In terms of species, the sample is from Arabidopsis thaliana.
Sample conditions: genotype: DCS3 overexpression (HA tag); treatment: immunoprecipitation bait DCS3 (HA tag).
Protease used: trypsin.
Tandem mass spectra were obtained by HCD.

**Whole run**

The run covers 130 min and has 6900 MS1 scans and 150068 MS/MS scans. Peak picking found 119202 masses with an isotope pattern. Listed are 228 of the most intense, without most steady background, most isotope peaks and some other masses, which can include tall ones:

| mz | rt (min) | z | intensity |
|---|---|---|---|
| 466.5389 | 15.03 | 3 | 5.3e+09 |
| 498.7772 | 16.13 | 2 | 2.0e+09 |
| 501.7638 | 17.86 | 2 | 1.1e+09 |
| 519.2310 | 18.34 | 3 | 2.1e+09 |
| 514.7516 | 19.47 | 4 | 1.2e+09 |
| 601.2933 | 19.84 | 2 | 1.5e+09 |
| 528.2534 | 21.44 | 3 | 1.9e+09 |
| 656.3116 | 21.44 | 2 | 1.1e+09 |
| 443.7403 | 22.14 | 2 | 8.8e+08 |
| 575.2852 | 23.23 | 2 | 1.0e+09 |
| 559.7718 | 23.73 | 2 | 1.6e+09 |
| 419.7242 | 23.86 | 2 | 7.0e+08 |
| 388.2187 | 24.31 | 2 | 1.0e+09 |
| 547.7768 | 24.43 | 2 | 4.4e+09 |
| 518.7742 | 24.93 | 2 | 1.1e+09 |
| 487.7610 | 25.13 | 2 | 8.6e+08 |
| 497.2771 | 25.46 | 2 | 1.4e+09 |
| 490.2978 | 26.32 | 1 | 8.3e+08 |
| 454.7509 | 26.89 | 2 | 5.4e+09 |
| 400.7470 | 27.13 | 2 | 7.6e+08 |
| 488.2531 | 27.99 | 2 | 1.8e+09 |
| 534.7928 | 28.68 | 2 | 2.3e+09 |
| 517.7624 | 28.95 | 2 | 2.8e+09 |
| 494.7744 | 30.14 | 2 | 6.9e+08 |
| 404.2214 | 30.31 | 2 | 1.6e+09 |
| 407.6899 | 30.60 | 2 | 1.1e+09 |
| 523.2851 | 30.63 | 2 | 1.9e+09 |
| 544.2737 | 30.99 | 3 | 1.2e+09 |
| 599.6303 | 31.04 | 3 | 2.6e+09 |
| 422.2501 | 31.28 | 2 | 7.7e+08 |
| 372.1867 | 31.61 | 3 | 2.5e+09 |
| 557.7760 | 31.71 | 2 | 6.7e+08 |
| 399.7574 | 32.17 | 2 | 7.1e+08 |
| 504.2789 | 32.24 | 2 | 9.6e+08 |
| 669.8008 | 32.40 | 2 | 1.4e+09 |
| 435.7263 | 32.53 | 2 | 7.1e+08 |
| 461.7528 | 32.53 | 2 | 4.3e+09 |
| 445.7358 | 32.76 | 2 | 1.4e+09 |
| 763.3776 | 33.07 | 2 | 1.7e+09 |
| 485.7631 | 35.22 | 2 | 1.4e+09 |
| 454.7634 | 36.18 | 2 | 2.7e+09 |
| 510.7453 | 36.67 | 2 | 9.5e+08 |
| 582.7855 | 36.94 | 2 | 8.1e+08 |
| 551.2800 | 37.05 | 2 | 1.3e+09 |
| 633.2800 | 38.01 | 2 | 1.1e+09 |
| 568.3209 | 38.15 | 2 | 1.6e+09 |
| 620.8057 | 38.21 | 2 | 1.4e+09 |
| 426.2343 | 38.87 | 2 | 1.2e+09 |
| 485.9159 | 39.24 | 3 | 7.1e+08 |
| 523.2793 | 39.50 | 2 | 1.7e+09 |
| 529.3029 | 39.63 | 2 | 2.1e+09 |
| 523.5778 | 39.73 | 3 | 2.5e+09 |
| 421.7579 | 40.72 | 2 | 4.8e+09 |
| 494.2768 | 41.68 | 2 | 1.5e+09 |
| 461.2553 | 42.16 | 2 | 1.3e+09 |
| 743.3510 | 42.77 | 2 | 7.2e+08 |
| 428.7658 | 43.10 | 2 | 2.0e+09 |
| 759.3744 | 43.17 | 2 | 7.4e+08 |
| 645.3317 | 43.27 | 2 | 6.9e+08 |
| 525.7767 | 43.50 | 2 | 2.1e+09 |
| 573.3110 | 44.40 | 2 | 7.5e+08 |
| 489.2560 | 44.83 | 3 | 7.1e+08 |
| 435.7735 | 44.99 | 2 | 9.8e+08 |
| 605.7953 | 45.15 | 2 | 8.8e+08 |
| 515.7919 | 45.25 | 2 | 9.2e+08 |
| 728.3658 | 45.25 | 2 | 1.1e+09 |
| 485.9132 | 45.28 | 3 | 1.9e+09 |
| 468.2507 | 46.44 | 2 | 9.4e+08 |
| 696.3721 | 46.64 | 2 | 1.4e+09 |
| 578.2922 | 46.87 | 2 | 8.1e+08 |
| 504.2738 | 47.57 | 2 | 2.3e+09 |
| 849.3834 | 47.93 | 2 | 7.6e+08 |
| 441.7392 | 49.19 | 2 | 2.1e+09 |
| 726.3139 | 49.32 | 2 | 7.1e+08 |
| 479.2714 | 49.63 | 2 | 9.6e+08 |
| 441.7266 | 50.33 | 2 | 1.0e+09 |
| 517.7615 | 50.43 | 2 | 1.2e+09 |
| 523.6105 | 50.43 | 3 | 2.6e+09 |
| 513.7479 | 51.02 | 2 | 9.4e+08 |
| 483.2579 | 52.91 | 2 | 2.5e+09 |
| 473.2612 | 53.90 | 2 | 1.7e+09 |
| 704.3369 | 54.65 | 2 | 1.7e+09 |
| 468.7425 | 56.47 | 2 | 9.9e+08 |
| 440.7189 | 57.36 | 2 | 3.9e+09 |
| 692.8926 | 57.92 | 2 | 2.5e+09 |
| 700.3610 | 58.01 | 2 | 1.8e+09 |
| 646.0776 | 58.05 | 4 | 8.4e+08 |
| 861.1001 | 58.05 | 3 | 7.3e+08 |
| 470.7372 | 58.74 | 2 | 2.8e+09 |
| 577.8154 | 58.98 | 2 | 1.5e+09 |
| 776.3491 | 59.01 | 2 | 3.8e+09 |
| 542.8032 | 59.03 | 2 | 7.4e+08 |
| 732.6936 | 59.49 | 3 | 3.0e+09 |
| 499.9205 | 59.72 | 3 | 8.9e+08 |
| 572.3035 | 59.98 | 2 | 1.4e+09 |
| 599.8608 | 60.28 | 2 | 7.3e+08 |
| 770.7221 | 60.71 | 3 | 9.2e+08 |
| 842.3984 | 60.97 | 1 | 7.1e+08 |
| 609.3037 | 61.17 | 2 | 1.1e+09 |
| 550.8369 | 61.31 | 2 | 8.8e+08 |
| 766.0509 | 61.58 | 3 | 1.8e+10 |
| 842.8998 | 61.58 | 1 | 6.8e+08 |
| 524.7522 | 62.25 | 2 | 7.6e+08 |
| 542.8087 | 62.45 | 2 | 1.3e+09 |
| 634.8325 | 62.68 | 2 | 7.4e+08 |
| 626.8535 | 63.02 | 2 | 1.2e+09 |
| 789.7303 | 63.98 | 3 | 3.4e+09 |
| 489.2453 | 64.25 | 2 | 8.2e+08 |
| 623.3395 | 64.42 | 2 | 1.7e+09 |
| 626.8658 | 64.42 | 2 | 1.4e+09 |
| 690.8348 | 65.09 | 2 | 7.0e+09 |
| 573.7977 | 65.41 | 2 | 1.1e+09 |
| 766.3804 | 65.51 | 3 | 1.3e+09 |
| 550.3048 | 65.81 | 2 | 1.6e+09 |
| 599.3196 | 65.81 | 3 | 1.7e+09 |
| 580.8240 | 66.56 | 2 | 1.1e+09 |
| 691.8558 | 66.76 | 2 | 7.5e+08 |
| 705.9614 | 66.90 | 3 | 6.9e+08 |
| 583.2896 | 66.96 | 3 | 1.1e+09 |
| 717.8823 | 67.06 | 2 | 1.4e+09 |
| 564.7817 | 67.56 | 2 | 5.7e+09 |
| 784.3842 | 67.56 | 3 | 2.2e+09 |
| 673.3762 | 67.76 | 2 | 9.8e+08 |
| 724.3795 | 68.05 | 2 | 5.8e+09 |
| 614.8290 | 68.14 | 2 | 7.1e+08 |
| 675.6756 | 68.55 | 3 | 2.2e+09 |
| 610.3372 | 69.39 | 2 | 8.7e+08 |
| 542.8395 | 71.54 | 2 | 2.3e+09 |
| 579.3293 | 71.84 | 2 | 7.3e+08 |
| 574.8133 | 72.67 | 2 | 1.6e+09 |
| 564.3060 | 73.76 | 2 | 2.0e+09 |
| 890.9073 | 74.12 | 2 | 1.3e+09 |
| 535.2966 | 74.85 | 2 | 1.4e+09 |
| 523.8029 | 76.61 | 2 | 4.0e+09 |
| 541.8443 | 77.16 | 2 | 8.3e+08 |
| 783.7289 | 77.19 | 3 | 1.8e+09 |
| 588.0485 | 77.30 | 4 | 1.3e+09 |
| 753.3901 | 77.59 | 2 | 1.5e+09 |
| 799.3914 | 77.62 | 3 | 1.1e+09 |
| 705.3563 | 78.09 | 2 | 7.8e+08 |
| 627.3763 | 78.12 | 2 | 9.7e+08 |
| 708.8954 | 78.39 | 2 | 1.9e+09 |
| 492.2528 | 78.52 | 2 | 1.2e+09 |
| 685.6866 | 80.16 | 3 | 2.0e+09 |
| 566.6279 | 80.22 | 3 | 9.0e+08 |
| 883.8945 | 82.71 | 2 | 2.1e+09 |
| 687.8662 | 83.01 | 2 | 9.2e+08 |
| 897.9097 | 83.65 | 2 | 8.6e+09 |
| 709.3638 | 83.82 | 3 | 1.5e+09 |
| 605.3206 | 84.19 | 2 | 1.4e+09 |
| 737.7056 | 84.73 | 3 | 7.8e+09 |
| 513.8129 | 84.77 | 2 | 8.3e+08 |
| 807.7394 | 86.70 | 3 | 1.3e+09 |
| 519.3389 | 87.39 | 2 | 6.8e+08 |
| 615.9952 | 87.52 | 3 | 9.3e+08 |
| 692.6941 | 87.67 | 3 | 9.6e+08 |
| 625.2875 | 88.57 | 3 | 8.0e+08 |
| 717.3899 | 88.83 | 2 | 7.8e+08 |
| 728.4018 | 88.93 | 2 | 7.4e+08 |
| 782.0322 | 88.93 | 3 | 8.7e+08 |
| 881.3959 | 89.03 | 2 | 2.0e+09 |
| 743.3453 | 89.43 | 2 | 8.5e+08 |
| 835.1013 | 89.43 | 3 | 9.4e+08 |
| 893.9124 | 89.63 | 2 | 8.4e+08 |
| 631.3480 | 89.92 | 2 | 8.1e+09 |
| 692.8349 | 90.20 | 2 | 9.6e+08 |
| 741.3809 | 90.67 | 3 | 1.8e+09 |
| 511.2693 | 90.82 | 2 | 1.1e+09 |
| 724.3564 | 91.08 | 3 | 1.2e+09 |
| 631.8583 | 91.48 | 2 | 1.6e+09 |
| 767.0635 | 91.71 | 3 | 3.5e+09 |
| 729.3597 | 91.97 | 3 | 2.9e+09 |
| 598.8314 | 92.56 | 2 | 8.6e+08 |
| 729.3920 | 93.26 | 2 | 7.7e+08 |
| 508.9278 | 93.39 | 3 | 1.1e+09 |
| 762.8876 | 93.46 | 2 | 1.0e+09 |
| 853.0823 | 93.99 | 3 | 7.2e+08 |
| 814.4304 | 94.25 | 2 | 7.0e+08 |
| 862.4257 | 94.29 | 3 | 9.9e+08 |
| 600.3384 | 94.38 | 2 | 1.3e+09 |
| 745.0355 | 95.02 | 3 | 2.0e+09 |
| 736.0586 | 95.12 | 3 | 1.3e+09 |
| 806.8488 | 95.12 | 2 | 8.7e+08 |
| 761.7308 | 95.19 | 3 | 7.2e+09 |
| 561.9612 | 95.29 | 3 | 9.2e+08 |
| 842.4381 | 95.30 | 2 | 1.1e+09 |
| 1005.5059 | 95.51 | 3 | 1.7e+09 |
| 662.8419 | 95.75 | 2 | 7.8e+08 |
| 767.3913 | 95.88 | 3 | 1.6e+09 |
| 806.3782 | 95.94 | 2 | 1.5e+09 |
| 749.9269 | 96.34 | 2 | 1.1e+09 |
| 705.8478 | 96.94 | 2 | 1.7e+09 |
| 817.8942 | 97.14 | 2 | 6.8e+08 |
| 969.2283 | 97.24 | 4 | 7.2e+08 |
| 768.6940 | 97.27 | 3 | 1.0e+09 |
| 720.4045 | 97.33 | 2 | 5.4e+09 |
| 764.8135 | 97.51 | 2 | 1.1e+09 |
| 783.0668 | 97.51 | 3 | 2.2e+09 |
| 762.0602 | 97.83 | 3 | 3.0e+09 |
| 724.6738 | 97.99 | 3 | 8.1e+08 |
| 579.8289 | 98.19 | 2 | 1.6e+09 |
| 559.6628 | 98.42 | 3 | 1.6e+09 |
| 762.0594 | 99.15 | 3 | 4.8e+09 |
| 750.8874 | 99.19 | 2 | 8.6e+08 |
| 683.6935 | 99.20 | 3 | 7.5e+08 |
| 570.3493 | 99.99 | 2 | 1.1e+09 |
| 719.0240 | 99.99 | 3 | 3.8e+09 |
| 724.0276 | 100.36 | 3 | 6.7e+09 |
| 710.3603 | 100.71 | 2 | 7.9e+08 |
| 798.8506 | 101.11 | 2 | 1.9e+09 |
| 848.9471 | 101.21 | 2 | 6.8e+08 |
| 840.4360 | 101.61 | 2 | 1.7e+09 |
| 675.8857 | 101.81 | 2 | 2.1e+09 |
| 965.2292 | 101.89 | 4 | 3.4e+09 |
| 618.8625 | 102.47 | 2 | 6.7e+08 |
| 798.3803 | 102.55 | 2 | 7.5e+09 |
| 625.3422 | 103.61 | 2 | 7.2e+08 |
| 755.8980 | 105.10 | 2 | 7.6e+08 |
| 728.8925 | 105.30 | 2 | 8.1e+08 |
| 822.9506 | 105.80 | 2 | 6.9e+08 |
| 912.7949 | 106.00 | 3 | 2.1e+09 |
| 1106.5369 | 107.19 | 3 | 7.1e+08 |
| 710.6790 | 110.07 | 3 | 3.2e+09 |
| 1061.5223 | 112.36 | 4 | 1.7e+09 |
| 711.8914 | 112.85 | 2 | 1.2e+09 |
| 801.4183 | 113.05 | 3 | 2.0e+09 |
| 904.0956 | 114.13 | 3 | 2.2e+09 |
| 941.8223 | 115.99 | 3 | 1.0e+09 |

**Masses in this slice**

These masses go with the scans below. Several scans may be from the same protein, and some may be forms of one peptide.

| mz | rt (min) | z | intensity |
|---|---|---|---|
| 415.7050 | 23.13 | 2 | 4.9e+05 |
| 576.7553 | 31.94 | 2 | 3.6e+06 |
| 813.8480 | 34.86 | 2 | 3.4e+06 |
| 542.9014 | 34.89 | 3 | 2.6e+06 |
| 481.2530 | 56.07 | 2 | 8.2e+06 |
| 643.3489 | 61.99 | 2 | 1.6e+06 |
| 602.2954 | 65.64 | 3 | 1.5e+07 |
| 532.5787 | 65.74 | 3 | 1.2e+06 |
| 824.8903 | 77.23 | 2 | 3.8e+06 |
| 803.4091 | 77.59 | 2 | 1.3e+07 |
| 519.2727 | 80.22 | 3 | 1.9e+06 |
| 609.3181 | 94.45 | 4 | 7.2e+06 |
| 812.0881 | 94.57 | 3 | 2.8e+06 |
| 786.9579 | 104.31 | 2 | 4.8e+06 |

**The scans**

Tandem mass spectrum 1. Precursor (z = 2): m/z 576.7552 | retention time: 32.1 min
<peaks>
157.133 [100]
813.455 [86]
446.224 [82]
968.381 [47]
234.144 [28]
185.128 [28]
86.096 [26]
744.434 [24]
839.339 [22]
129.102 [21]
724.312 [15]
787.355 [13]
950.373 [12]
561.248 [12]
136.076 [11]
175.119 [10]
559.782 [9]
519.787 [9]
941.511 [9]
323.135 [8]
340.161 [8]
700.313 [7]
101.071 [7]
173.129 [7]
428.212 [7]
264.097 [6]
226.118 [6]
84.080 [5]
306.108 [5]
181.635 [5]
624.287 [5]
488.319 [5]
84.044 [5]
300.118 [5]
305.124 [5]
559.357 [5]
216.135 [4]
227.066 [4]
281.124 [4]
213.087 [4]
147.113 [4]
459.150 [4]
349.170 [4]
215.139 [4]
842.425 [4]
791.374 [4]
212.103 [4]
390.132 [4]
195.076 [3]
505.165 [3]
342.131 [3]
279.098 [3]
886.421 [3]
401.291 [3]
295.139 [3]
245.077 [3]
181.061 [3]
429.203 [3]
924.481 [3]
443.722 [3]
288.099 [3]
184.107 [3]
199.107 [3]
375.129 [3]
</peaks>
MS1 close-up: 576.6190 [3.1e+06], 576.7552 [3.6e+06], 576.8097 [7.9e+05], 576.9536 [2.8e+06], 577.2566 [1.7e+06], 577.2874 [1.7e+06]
Explained peaks: y1 +K (147.113); y2 +S (234.144); y3 +D (349.170); y4 +P (446.224); y5 +D (561.248); y6 +Y (724.312); y7 +D (839.339); y8 +E (968.381); b2 +AI (185.128); y1-H2O (129.102); y2-H2O (216.135); y4-H2O (428.212); y8-H2O (950.373); a2 (157.133); DP internal (213.087); ED-H2O internal (227.066); ED internal (245.077); DY internal (279.098); PDS internal (300.118); imm. E-H2O (84.044); imm. K-NH3 (84.080); imm. L/I (86.096); imm. Y (136.076)
Top candidate: AIEDYDPDSK
Match probability: 99%
Other contenders: nothing close
From: Phospholipid--sterol O-acyltransferase (PSAT, Q4VCM1)

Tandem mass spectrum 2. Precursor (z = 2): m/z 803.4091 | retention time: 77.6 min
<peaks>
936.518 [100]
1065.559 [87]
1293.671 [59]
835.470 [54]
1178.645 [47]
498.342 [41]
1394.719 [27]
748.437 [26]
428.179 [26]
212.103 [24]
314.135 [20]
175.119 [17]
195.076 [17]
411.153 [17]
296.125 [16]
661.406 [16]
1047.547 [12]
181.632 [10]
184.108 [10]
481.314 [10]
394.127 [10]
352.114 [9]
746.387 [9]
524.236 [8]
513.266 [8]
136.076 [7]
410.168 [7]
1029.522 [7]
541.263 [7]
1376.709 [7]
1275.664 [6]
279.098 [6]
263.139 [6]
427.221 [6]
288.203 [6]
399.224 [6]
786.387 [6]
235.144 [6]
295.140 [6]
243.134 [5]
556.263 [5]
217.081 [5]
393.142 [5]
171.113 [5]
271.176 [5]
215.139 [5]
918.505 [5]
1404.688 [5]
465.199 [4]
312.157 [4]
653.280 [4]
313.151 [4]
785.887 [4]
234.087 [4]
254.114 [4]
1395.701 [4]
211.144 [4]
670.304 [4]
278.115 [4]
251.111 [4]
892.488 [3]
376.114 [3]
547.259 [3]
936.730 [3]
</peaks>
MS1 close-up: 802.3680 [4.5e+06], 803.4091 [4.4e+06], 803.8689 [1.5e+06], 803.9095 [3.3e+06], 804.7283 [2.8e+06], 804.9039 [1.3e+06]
Explained peaks: y1 +R (175.119); y2 +L (288.203); y4 +PI (498.342); y5 +Y (661.406); y6 +S (748.437); y7 +S (835.470); y8 +T (936.518); y9 +E (1065.559); y10 +L (1178.645); y11 +D (1293.671); y12 +T (1394.719); y13++ +P (746.387); b2 +NP (212.103); b3 +T (313.151); b4 +D (428.179); b5 +L (541.263); b6 +E (670.304); y2-NH3 (271.176); y4-NH3 (481.314); y8-H2O (918.505); y9-H2O (1047.547); y11-H2O (1275.664); y12-H2O (1376.709); b2-NH3 (195.076); b3-H2O (295.140); b3-NH3 (296.125); b4-H2O (410.168); b4-NH3 (411.153); b5-NH3 (524.236); b6-NH3 (653.280); a2 (184.108); a5 (513.266); PI internal (211.144); LE-CO internal (215.139); TD internal (217.081); LE internal (243.134); PTD internal (314.135); PTDL internal (427.221); PTDLE internal (556.263); imm. Y (136.076)
Top candidate: NPTDLETSSYPILR
Match probability: 99%
Other contenders: nothing close
From: Aspartate aminotransferase (AT9943_LOCUS19581, A0A7G2FAU0)

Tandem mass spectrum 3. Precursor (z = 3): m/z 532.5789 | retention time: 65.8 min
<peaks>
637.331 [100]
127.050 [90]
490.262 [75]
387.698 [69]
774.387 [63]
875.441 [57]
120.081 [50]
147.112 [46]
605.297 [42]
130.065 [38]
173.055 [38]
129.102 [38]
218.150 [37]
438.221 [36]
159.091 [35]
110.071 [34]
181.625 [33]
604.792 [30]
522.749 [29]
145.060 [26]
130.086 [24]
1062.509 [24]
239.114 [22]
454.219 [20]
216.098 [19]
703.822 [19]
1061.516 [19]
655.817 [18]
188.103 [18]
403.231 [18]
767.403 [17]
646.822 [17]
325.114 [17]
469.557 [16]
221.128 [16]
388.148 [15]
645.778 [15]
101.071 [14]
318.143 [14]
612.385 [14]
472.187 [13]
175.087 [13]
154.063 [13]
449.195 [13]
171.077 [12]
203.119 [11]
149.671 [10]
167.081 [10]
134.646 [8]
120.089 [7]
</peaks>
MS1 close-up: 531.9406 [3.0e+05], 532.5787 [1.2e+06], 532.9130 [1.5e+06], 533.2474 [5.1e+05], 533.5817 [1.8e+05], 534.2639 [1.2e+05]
Explained peaks: y1 +K (147.112); y2 +A (218.150); y5 +GGA (403.231); y6 +S (490.262); y7 +F (637.331); y8 +H (774.387); y8++ (387.698); y9 +T (875.441); y9++ (438.221); y10 +W (1061.516); y11++ +F (604.792); b2 +GD (173.055); b4 +NT (388.148); y1-H2O (129.102); y1-NH3 (130.086); y10-NH3++ (522.749); y13-NH3++ (703.822); a2 (145.060); NT-CO internal (188.103); NT internal (216.098); TH internal (239.114); imm. H (110.071); imm. F (120.081); imm. W (159.091); y11++ isotope (605.297)
Top candidate: GDNTFWTHFSGGAAK
Match probability: 99%
Other contenders: nothing close
From: Phospholipid--sterol O-acyltransferase (PSAT, Q4VCM1)

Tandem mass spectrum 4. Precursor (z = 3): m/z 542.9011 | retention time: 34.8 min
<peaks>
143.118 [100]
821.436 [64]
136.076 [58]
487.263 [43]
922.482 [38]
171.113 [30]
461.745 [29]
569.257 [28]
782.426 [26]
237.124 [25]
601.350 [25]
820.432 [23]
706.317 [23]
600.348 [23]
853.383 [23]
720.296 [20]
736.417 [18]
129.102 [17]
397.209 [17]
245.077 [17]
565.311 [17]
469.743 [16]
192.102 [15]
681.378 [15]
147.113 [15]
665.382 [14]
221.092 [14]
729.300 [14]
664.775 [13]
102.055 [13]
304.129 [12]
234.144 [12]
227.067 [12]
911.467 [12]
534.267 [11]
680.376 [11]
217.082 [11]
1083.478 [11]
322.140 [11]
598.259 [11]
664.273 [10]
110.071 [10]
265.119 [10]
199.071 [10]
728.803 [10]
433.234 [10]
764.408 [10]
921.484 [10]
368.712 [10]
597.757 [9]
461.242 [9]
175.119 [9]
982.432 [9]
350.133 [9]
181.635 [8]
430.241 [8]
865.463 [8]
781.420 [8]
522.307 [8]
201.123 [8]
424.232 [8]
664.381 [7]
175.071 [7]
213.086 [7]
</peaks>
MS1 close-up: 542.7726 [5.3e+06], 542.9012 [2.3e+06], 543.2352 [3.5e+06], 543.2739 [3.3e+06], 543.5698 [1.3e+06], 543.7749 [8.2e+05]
Explained peaks: y1 +K (147.113); y2 +S (234.144); y3 +Y (397.209); y5 +GD (569.257); y6 +H (706.317); y7 +F (853.383); y8 +E (982.432); y9 +T (1083.478); y11++ +DE (664.273); y12++ +E (728.803); b2 +AV (171.113); y1-H2O (129.102); y10-H2O++ (597.757); y10-NH3++ (598.259); y12-NH3++ (720.296); a2 (143.118); imm. E (102.055); imm. H (110.071); imm. Y (136.076); y11++ isotope (664.775); y12++ isotope (729.300)
Top candidate: AVEDETEFHGDYSK
Match probability: 99%
Other contenders: nothing close
From: Phospholipid--sterol O-acyltransferase (PSAT, Q4VCM1)

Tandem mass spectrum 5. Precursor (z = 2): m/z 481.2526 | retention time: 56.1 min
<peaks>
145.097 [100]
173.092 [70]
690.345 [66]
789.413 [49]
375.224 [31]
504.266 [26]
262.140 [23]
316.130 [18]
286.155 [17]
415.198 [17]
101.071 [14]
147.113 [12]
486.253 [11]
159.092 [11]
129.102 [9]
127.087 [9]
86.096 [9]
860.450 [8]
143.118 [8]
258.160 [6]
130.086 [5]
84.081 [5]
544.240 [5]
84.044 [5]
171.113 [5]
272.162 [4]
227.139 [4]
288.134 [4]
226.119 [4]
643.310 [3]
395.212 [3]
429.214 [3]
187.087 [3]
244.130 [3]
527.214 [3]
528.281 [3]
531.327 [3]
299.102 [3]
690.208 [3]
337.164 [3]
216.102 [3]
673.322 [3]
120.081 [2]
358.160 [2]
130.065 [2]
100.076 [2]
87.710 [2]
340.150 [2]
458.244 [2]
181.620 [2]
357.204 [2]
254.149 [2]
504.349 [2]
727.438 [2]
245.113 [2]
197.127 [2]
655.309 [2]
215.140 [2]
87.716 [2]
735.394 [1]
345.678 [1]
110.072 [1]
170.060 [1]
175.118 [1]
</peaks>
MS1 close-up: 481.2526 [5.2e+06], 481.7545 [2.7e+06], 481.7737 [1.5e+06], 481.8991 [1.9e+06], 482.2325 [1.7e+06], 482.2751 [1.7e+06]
Explained peaks: y1 +K (147.113); y2 +D (262.140); y3 +L (375.224); y4 +E (504.266); y5 +W (690.345); y5++ (345.678); y6 +V (789.413); y6++ (395.212); y7 +A (860.450); b2 +TA (173.092); b3 +V (272.162); b4 +W (458.244); y1-H2O (129.102); y1-NH3 (130.086); y2-H2O (244.130); y2-NH3 (245.113); y4-H2O (486.253); y5-NH3 (673.322); y5-NH3++ (337.164); b3-H2O (254.149); a2 (145.097); AV-CO internal (143.118); AV internal (171.113); VW-CO internal (258.160); VW internal (286.155); WE-CO internal (288.134); WE internal (316.130); ELD-H2O internal (340.150); ELD internal (358.160); VWE internal (415.198); WEL internal (429.214); VWEL internal (528.281); WELD internal (544.240); imm. E-H2O (84.044); imm. K-NH3 (84.081); imm. L/I (86.096); imm. W (159.092)
Top candidate: TAVWELDK
Match probability: 99%
Other contenders: nothing close
From: Phospholipid--sterol O-acyltransferase (PSAT, Q4VCM1)

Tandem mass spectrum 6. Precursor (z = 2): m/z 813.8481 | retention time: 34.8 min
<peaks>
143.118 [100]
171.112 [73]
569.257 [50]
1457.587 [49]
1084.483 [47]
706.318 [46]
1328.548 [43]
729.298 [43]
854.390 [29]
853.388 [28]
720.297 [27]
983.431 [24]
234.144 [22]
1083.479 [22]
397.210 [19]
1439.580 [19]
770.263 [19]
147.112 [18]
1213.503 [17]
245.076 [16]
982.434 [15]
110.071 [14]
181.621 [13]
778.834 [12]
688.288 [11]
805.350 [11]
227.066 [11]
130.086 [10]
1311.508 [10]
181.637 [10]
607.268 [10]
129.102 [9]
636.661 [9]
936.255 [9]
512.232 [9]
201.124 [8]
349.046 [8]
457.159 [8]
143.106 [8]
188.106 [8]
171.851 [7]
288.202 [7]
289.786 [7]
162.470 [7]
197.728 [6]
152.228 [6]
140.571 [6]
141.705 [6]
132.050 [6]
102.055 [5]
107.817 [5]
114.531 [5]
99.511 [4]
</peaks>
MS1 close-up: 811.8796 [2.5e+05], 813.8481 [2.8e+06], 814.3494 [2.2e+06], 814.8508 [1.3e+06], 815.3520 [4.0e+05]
Same neutral mass as scan 4, in a different charge state and at about the same time. The peaks in common include that scan's y1, y2, y3, y5, y6, y7, y8 and y9.
Explained peaks: y1 +K (147.112); y2 +S (234.144); y3 +Y (397.210); y4 +D (512.232); y5 +G (569.257); y6 +H (706.318); y7 +F (853.388); y8 +E (982.434); y9 +T (1083.479); b2 +AV (171.112); y1-H2O (129.102); y1-NH3 (130.086); y12-NH3 (1439.580); y12-NH3++ (720.297); b12-H2O++ (688.288); a2 (143.118); precursor-NH3++ (805.350); ED-H2O internal (227.066); ED internal (245.076); imm. E (102.055); imm. H (110.071); y7 isotope (854.390)
Top candidate: AVEDETEFHGDYSK
Match probability: 99%
Other contenders: nothing close
From: Phospholipid--sterol O-acyltransferase (PSAT, Q4VCM1)

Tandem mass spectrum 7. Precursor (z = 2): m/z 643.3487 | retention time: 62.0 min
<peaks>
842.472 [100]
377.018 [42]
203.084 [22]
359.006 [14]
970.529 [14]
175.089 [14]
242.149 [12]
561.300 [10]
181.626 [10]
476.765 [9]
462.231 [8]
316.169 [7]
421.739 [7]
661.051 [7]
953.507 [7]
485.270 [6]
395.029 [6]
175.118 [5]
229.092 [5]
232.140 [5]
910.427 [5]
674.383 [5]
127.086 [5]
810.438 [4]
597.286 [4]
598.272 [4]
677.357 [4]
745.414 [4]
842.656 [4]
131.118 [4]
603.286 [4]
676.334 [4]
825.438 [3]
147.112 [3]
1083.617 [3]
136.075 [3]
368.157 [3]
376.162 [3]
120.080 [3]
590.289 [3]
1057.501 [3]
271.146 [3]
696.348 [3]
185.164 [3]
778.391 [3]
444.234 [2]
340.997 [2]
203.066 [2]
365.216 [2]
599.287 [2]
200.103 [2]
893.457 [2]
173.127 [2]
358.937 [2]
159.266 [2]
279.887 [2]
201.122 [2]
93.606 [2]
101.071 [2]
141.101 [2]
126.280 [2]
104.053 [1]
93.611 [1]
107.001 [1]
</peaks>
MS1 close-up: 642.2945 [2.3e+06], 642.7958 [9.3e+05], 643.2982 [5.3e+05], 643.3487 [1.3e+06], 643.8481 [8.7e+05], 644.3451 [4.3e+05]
Explained peaks: y1 +R (175.118); y2 +G (232.140); y4 +TE (462.231); y5 +V (561.300); y6 +L (674.383); y7 +A (745.414); y8 +P (842.472); y8++ (421.739); y9 +Q (970.529); y10 +I (1083.617); b2 +AM (203.084); b3 +I (316.169); b4 +Q (444.234); y8-NH3 (825.438); y9-NH3 (953.507); y9-H2O++ (476.765); a2 (175.089); VT-CO internal (173.127); VT internal (201.122); IQ internal (242.149); imm. Q (101.071); imm. M (104.053)
Top candidate: AMIQPALVTEGR
Match probability: 99%
Other contenders: nothing close
From: Aspartate aminotransferase (AT9943_LOCUS19581, A0A7G2FAU0)

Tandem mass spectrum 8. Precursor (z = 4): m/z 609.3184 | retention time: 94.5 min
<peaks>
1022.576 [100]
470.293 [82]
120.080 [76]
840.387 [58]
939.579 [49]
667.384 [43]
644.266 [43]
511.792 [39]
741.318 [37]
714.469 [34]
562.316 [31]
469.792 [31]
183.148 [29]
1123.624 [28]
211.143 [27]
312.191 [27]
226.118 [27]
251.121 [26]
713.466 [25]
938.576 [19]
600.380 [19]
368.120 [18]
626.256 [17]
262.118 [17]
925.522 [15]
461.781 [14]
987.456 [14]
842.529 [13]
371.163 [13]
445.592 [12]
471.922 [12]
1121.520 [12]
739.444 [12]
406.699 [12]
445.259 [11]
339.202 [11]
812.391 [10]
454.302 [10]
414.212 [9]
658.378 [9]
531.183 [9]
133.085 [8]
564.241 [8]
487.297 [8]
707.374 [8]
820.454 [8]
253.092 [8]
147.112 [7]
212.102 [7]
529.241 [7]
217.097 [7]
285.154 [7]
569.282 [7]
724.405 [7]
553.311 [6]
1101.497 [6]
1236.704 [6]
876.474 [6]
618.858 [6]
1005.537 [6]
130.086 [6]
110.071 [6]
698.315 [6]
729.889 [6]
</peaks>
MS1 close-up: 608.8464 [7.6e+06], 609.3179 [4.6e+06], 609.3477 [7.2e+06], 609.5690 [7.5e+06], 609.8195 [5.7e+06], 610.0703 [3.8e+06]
Explained peaks: y1 +K (147.112); y4 +PPI (454.302); y6 +ER (739.444); y7 +W (925.522); y8 +P (1022.576); y8++ (511.792); y9 +T (1123.624); y9++ (562.316); y10 +L (1236.704); y10++ (618.858); y11++ +P (667.384); y11+++ (445.259); y12++ +N (724.405); b3 +LYH (414.212); b4 +D (529.241); b5 +D (644.266); b6 +P (741.318); b6++ (371.163); b7 +V (840.387); b8 +F (987.456); b9 +N (1101.497); y1-NH3 (130.086); y9-H2O++ (553.311); y11-H2O++ (658.378); b5-H2O (626.256); a7 (812.391); PL-CO internal (183.148); PL internal (211.143); NP internal (212.102); HD internal (253.092); FN internal (262.118); PLT internal (312.191); HDD internal (368.120); YHDD internal (531.183); PWER internal (569.282); imm. H (110.071); imm. F (120.080); y11+++ isotope (445.592)
Top candidate: LYHDDPVFNPLTPWERPPIK
Match probability: 99%
Other contenders: nothing close
From: Phospholipid--sterol O-acyltransferase (PSAT, Q4VCM1)

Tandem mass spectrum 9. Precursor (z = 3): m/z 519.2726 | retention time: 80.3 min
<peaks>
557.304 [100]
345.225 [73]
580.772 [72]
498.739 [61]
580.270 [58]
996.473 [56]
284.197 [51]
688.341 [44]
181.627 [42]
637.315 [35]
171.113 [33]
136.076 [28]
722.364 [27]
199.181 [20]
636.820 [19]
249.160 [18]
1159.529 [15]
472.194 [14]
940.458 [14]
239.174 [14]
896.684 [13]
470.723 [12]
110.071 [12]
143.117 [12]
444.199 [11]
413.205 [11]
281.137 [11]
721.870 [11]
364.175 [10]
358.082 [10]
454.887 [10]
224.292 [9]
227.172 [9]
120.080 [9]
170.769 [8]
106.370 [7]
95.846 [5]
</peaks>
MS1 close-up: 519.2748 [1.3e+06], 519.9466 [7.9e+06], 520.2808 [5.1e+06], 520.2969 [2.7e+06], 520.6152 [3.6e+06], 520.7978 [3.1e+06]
Explained peaks: y3 +LGR (345.225); y5 +PD (557.304); y6 +M (688.341); y7++ +H (413.205); y10 +GGG (996.473); y10++ (498.739); y11 +Y (1159.529); y11++ (580.270); y14++ +GIL (721.870); b2 +IG (171.113); b3 +I (284.197); a2 (143.117); imm. H (110.071); imm. Y (136.076); y11++ isotope (580.772)
Top candidate: IGILYGGGHMPDLGR
Match probability: 99%
Other contenders: nothing close
From: Aspartate aminotransferase (AT9943_LOCUS19581, A0A7G2FAU0)

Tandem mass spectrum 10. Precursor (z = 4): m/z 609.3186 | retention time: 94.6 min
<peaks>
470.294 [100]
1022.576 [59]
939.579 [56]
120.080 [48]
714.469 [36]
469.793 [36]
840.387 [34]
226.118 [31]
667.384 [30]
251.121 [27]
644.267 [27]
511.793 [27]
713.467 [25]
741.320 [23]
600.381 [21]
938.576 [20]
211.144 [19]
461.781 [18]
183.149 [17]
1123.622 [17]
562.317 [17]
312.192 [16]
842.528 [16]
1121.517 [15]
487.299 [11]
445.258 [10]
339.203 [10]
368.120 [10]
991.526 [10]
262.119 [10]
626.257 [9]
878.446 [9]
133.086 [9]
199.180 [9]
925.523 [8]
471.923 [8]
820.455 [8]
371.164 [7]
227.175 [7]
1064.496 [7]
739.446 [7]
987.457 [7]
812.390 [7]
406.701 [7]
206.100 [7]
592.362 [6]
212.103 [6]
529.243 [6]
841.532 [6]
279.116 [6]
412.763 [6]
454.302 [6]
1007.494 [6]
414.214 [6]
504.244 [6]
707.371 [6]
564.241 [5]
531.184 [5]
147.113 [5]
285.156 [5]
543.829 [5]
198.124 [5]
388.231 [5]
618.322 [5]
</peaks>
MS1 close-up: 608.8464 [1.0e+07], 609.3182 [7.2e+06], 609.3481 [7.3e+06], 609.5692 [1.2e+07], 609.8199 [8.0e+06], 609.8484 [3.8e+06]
The same precursor as scan 8 and at about the same time. Recurring here: scan 8's y6, y7, y8, y8++, y9, y9++, y11++ and y11+++.
Explained peaks: y1 +K (147.113); y4 +PPI (454.302); y6 +ER (739.446); y7 +W (925.523); y8 +P (1022.576); y8++ (511.793); y9 +T (1123.622); y9++ (562.317); y11++ +PL (667.384); y11+++ (445.258); b3 +LYH (414.214); b4 +D (529.243); b5 +D (644.267); b6 +P (741.320); b6++ (371.164); b7 +V (840.387); b8 +F (987.457); b5-H2O (626.257); a7 (812.390); PLT internal (312.192); HDD internal (368.120); YHDD internal (531.184); imm. F (120.080)
Top candidate: LYHDDPVFNPLTPWERPPIK
Match probability: 99%
Other contenders: nothing close
From: Phospholipid--sterol O-acyltransferase (PSAT, Q4VCM1)

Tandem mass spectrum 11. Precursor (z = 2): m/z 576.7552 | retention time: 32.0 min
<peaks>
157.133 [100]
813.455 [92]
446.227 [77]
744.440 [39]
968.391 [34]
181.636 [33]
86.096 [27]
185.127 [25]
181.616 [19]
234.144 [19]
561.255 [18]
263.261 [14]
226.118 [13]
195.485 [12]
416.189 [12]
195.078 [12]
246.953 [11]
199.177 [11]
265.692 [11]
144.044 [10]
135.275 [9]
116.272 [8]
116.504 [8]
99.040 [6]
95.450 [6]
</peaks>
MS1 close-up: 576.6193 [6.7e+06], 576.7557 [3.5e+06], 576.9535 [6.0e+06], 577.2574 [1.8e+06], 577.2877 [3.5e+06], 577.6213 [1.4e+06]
The same precursor as scan 1 and at about the same time. Shared peaks include scan 1's b2, y2, y4, y5 and y8.
Explained peaks: y2 +SK (234.144); y4 +PD (446.227); y5 +D (561.255); y8 +EDY (968.391); b2 +AI (185.127); a2 (157.133); imm. L/I (86.096)
Top candidate: AIEDYDPDSK
Match probability: 90%
Other contenders: nothing close
From: Phospholipid--sterol O-acyltransferase (PSAT, Q4VCM1)

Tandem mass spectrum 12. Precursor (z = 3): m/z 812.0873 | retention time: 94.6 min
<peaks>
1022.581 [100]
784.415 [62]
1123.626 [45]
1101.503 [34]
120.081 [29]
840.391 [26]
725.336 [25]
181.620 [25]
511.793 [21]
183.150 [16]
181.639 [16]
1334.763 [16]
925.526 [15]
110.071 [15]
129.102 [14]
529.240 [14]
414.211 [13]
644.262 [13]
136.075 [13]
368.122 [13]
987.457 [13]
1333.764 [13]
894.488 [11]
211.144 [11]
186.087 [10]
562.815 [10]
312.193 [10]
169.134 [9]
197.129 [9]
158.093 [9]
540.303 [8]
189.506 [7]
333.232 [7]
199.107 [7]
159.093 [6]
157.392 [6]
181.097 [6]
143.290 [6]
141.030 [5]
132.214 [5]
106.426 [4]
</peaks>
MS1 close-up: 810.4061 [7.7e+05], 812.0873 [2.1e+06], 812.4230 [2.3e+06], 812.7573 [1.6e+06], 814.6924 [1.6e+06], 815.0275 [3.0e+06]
The same neutral mass as scan 8, in a different charge state and at about the same time. Shared peaks include scan 8's b5, b7, b8, b9, y7, y8, y8++ and y9.
Explained peaks: y7 (925.526); y8 +P (1022.581); y8++ (511.793); y9 +T (1123.626); y11 +PL (1333.764); b3 +LYH (414.211); b4 +D (529.240); b5 +D (644.262); b7 +PV (840.391); b8 +F (987.457); b9 +N (1101.503); y1-H2O (129.102); PV-CO internal (169.134); TP-H2O internal (181.097); PL-CO internal (183.150); PV internal (197.129); TP internal (199.107); PL internal (211.144); PLT internal (312.193); HDD internal (368.122); imm. H (110.071); imm. F (120.081); imm. Y (136.075); imm. W (159.093); y11 isotope (1334.763)
Top candidate: LYHDDPVFNPLTPWERPPIK
Match probability: 90%
Other contenders: nothing close
From: Phospholipid--sterol O-acyltransferase (PSAT, Q4VCM1)

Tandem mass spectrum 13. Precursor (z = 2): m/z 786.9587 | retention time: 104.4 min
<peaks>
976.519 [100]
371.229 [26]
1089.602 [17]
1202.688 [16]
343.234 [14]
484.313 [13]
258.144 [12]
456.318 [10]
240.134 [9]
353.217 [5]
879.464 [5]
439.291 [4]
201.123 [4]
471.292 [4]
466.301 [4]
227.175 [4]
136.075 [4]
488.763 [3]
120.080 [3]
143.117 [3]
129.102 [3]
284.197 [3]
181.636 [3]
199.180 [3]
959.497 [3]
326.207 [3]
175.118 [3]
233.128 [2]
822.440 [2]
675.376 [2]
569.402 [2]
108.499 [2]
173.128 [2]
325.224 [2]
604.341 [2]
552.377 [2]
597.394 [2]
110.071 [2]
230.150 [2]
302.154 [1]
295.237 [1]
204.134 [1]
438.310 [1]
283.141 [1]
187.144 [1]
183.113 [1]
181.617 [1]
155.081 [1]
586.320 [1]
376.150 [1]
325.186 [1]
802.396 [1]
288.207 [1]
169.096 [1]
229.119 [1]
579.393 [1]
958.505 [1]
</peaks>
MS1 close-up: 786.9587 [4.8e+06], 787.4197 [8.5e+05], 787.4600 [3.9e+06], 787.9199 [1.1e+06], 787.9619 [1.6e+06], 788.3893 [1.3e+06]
Explained peaks: y1 +R (175.118); y5 (604.341); y6 +A (675.376); y7 +F (822.440); y8 +G (879.464); y9 +P (976.519); y9++ (488.763); y10 +I (1089.602); y11 +I (1202.688); b2 +LS (201.123); b3 +G (258.144); b4 +I (371.229); b5 +I (484.313); b6 +I (597.394); y9-H2O (958.505); y9-NH3 (959.497); b2-H2O (183.113); b3-H2O (240.134); b4-H2O (353.217); b5-H2O (466.301); a2 (173.128); a3 (230.150); a4 (343.234); a5 (456.318); a6 (569.402); PG internal (155.081); II-CO internal (199.180); II internal (227.175); GII internal (284.197); imm. F (120.080)
Top candidate: LSGIIIPGFASTQLR
Match probability: 99%
Other contenders: nothing close
From: Phospholipid--sterol O-acyltransferase (PSAT, Q4VCM1)

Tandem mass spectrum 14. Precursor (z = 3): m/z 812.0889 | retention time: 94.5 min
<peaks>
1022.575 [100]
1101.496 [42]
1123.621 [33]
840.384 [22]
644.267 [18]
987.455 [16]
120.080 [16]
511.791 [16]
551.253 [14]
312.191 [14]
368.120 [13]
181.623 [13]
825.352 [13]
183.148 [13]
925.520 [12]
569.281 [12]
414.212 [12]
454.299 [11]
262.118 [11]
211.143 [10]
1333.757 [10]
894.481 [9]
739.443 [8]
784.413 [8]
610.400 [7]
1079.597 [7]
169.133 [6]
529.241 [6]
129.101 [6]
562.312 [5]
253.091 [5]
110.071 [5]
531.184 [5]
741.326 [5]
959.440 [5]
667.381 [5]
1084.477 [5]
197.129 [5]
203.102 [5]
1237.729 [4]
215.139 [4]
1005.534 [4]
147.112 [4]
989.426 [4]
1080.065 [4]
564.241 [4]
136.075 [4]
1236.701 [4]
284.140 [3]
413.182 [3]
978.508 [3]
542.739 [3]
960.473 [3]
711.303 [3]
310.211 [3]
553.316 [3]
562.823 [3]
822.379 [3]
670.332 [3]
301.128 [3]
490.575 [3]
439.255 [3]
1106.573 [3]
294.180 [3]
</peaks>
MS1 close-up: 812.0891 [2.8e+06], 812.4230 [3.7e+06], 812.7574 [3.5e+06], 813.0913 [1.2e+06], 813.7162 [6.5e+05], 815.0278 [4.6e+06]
The same neutral mass as scan 8, in a different charge state and at about the same time. Recurring here: that scan's y6, y7, y8, y8++, y9, y9++, y10 and y11++.
Explained peaks: y1 +K (147.112); y4 +PPI (454.299); y5 +R (610.400); y6 +E (739.443); y7 +W (925.520); y8 +P (1022.575); y8++ (511.791); y9 +T (1123.621); y9++ (562.312); y10 +L (1236.701); y11 +P (1333.757); y11++ (667.381); b3 +LYH (414.212); b4 +D (529.241); b5 +D (644.267); b7 +PV (840.384); b8 +F (987.455); b9 +N (1101.496); b9++ (551.253); y1-H2O (129.101); b7-H2O (822.379); b9-NH3 (1084.477); b9-NH3++ (542.739); PV-CO internal (169.133); PL-CO internal (183.148); PV internal (197.129); PL internal (211.143); LT internal (215.139); HD internal (253.091); FN internal (262.118); PW internal (284.140); PLT-H2O internal (294.180); YH internal (301.128); PLT internal (312.191); HDD internal (368.120); PWE internal (413.182); YHDD internal (531.184); PWER internal (569.281); imm. H (110.071); imm. F (120.080); imm. Y (136.075)
Top candidate: LYHDDPVFNPLTPWERPPIK
Match probability: 99%
Other contenders: nothing close
From: Phospholipid--sterol O-acyltransferase (PSAT, Q4VCM1)

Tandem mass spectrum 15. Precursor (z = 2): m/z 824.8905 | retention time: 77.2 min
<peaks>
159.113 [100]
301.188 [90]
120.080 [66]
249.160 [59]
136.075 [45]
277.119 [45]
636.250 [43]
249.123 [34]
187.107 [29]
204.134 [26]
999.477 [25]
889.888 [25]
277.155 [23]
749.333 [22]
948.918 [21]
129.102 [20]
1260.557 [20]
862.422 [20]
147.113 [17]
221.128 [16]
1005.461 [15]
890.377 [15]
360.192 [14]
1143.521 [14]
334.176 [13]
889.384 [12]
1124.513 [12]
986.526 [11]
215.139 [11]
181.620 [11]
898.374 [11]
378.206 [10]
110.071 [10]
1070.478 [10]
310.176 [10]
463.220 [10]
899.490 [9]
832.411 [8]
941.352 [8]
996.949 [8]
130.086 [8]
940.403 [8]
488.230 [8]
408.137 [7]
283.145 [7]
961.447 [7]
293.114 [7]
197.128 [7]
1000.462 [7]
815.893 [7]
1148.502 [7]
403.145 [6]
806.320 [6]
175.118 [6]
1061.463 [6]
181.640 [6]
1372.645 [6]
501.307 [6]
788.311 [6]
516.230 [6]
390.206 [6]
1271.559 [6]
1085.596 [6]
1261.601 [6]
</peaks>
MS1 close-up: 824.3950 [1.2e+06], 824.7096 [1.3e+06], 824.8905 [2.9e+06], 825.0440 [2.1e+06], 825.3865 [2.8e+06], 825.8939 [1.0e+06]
Explained peaks: y1 +K (147.113); y2 +G (204.134); y3 +P (301.188); y5 +SI (501.307); y8 +DSE (832.411); y9 +E (961.447); y10 +Y (1124.513); y12 +TF (1372.645); b2 +YI (277.155); b3 +T (378.206); y1-H2O (129.102); y1-NH3 (130.086); y2-NH3 (187.107); b3-H2O (360.192); a2 (249.160); precursor-H2O++ (815.893); imm. F (120.080); imm. Y (136.075)
Top candidate: YITFYEDSESIPGK
Match probability: 99%
Other contenders: nothing close
From: Phospholipid--sterol O-acyltransferase (PSAT, Q4VCM1)

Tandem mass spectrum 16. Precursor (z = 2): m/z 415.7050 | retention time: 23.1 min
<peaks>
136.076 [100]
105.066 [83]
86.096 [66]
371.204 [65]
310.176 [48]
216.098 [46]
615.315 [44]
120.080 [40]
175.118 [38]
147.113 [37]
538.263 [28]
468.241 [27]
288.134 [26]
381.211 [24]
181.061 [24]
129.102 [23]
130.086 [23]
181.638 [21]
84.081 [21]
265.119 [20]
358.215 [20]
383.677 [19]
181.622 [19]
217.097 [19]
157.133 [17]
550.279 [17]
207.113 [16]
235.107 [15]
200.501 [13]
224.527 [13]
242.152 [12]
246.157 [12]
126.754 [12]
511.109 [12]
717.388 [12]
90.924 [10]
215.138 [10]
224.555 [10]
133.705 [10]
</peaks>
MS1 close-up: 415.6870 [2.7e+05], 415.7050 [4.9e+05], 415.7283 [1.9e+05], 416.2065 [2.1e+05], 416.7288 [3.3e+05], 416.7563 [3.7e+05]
Explained peaks: y1 +K (147.113); y2 +Y (310.176); y3 +A (381.211); y4 +S (468.241); y5 +F (615.315); b2 +SQ (216.098); y1-H2O (129.102); y1-NH3 (130.086); imm. K-NH3 (84.081); imm. F (120.080); imm. Y (136.076)
Top candidate: SQFSAYK
Match probability: 90%
Other contenders: nothing close
From: Probable methyltransferase At1g29790 (CLSC5, Q8RWB7)

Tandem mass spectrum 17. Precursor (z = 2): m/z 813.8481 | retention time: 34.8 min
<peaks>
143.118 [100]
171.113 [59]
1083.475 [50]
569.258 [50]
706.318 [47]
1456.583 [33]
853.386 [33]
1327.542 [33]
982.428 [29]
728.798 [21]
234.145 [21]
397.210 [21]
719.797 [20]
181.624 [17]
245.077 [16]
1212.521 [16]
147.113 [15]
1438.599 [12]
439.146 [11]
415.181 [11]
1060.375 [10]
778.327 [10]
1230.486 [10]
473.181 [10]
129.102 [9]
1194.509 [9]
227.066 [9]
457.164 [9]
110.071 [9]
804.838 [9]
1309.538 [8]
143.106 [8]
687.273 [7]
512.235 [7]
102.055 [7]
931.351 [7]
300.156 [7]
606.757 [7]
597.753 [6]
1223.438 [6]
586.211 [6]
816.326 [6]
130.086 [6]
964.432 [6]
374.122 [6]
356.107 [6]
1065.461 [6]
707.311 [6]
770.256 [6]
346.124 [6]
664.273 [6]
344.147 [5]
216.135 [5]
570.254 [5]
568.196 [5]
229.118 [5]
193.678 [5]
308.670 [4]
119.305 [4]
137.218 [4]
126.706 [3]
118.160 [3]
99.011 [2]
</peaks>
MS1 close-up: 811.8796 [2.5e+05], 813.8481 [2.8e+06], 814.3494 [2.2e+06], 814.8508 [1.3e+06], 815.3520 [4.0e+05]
Same precursor as scan 6 and at about the same time. Shared peaks include scan 6's y2, y3, y4, y5, y6, y7, y8 and y9.
Explained peaks: y1 +K (147.113); y2 +S (234.145); y3 +Y (397.210); y4 +D (512.235); y5 +G (569.258); y6 +H (706.318); y7 +F (853.386); y8 +E (982.428); y9 +T (1083.475); y10 +E (1212.521); y10++ (606.757); y11 +D (1327.542); y11++ (664.273); y12 +E (1456.583); y12++ (728.798); y13++ +V (778.327); b2 +AV (171.113); b3 +E (300.156); b4 +D (415.181); b11 (1230.486); y1-H2O (129.102); y1-NH3 (130.086); y2-H2O (216.135); y8-H2O (964.432); y9-H2O (1065.461); y10-H2O (1194.509); y10-H2O++ (597.753); y11-H2O (1309.538); y12-H2O (1438.599); y12-H2O++ (719.797); a2 (143.118); precursor-H2O++ (804.838); ED-H2O internal (227.066); VE internal (229.118); ED internal (245.077); VED internal (344.147); DET internal (346.124); EDE-H2O internal (356.107); EDE internal (374.122); HGDY internal (473.181); imm. E (102.055); imm. H (110.071)
Top candidate: AVEDETEFHGDYSK
Match probability: 99%
Other contenders: nothing close
From: Phospholipid--sterol O-acyltransferase (PSAT, Q4VCM1)

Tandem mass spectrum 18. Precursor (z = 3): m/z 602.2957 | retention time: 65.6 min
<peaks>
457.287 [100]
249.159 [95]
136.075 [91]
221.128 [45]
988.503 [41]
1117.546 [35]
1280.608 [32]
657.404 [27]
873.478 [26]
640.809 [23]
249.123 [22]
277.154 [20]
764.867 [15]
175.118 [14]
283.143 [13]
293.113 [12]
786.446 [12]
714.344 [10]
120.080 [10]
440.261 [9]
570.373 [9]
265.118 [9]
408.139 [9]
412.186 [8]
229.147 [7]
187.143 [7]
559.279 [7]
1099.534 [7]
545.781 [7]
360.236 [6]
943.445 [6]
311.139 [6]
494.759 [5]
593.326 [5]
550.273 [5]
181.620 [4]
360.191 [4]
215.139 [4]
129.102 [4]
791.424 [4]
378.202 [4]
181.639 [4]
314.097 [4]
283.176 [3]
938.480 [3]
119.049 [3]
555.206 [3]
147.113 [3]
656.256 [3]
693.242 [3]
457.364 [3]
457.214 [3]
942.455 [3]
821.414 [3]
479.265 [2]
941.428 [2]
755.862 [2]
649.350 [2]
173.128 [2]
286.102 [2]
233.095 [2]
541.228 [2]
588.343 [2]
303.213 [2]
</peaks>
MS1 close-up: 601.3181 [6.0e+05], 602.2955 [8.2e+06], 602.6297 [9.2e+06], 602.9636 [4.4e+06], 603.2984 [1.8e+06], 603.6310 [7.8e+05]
Relative to scan 15, this peptide measures about 156.10 Da heavier. Recurring here: scan 15's b2 and b3. Shifted by that mass: scan 15's y1 to 303.213 (y2 here), y2 to 360.236 (y3 here), y3 to 457.287 (y4 here), y5 to 657.404 (y6 here), y8 to 988.503 (y9 here).
Explained peaks: y1 +R (175.118); y2 +K (303.213); y3 +G (360.236); y4 +P (457.287); y4++ (229.147); y5 +I (570.373); y6 +S (657.404); y7 +E (786.446); y8 +S (873.478); y9 +D (988.503); y9++ (494.759); y10 +E (1117.546); y10++ (559.279); y11 +Y (1280.608); y11++ (640.809); y12++ +F (714.344); y13++ +T (764.867); y14++ +I (821.414); b2 +YI (277.154); b3 +T (378.202); y4-NH3 (440.261); y10-H2O (1099.534); y10-H2O++ (550.273); y13-H2O++ (755.862); b3-H2O (360.191); a2 (249.159); IT-CO internal (187.143); IT internal (215.139); TF-CO internal (221.128); TF internal (249.123); YE-CO internal (265.118); FY-CO internal (283.143); PGK internal (283.176); YE internal (293.113); FY internal (311.139); YED internal (408.139); TFY internal (412.186); TFYE internal (541.228); FYED internal (555.206); imm. F (120.080); imm. Y (136.075)
Top candidate: YITFYEDSESIPGKR
Match probability: 99%
Other contenders: nothing close
From: Phospholipid--sterol O-acyltransferase (PSAT, Q4VCM1)

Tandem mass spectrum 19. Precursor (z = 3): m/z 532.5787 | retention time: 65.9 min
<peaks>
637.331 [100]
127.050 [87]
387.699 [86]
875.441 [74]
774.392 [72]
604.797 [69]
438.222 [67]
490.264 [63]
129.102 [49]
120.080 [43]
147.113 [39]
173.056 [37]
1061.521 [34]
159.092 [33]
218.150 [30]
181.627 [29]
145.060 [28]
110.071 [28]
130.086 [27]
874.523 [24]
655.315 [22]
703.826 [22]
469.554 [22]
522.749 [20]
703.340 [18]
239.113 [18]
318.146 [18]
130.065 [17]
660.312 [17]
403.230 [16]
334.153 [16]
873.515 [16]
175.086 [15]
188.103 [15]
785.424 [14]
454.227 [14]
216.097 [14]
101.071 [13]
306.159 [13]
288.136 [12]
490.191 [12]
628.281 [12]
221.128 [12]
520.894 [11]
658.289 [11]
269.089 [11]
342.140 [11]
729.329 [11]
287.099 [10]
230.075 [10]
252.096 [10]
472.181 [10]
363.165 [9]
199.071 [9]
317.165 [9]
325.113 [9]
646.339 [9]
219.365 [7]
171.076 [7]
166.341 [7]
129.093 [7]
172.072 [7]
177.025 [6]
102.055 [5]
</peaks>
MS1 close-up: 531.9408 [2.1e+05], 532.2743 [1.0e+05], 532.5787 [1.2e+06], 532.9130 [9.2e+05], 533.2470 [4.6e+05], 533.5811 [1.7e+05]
The same precursor as scan 3 and at about the same time. Shared peaks include that scan's y6, y7, y8, y8++, y9, y9++, y10 and y11++.
Explained peaks: y1 +K (147.113); y2 +A (218.150); y5 +GGA (403.230); y6 +S (490.264); y7 +F (637.331); y8 +H (774.392); y8++ (387.699); y9 +T (875.441); y9++ (438.222); y10 +W (1061.521); y11++ +F (604.797); y12++ +T (655.315); b2 +GD (173.056); b3 +N (287.099); y1-H2O (129.102); y1-NH3 (130.086); y10-NH3++ (522.749); y13-H2O++ (703.340); y13-NH3++ (703.826); b3-H2O (269.089); a2 (145.060); NT-CO internal (188.103); NT internal (216.097); DN internal (230.075); TH internal (239.113); WT internal (288.136); FW-CO internal (306.159); FW internal (334.153); NTF internal (363.165); imm. H (110.071); imm. F (120.080); imm. W (159.092)
Top candidate: GDNTFWTHFSGGAAK
Match probability: 99%
Other contenders: nothing close
From: Phospholipid--sterol O-acyltransferase (PSAT, Q4VCM1)

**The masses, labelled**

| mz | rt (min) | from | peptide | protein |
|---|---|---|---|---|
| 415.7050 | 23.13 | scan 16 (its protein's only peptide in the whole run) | SQFSAYK | CLSC5 (rests on one peptide) |
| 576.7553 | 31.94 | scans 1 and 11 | AIEDYDPDSK | PSAT |
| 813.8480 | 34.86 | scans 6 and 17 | AVEDETEFHGDYSK | PSAT |
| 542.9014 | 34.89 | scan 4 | AVEDETEFHGDYSK | PSAT |
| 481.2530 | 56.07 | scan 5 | TAVWELDK | PSAT |
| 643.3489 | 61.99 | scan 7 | AMIQPALVTEGR | Aspartate aminotransferase (A0A7G2FAU0) |
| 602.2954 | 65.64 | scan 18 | YITFYEDSESIPGKR | PSAT |
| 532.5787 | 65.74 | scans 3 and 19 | GDNTFWTHFSGGAAK | PSAT |
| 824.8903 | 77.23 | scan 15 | YITFYEDSESIPGK | PSAT |
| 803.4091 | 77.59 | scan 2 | NPTDLETSSYPILR | Aspartate aminotransferase (A0A7G2FAU0) |
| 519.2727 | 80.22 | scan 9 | IGILYGGGHMPDLGR | Aspartate aminotransferase (A0A7G2FAU0) |
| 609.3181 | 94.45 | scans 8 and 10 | LYHDDPVFNPLTPWERPPIK | PSAT |
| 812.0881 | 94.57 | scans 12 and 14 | LYHDDPVFNPLTPWERPPIK | PSAT |
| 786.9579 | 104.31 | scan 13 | LSGIIIPGFASTQLR | PSAT |

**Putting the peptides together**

- Scans 1, 3, 4, 5, 6, 8, 10, 11, 12, 13, 14, 15, 17, 18 and 19: 8 peptides of Phospholipid--sterol O-acyltransferase (PSAT, Q4VCM1). These scans cover residues 27-55, 282-296, 364-373, 382-401 and 521-543 of its 633 residues.
- Scans 2, 7 and 9: 3 peptides of Aspartate aminotransferase (AT9943_LOCUS19581, A0A7G2FAU0). These scans cover residues 240-251, 352-366 and 389-402 of its 742 residues.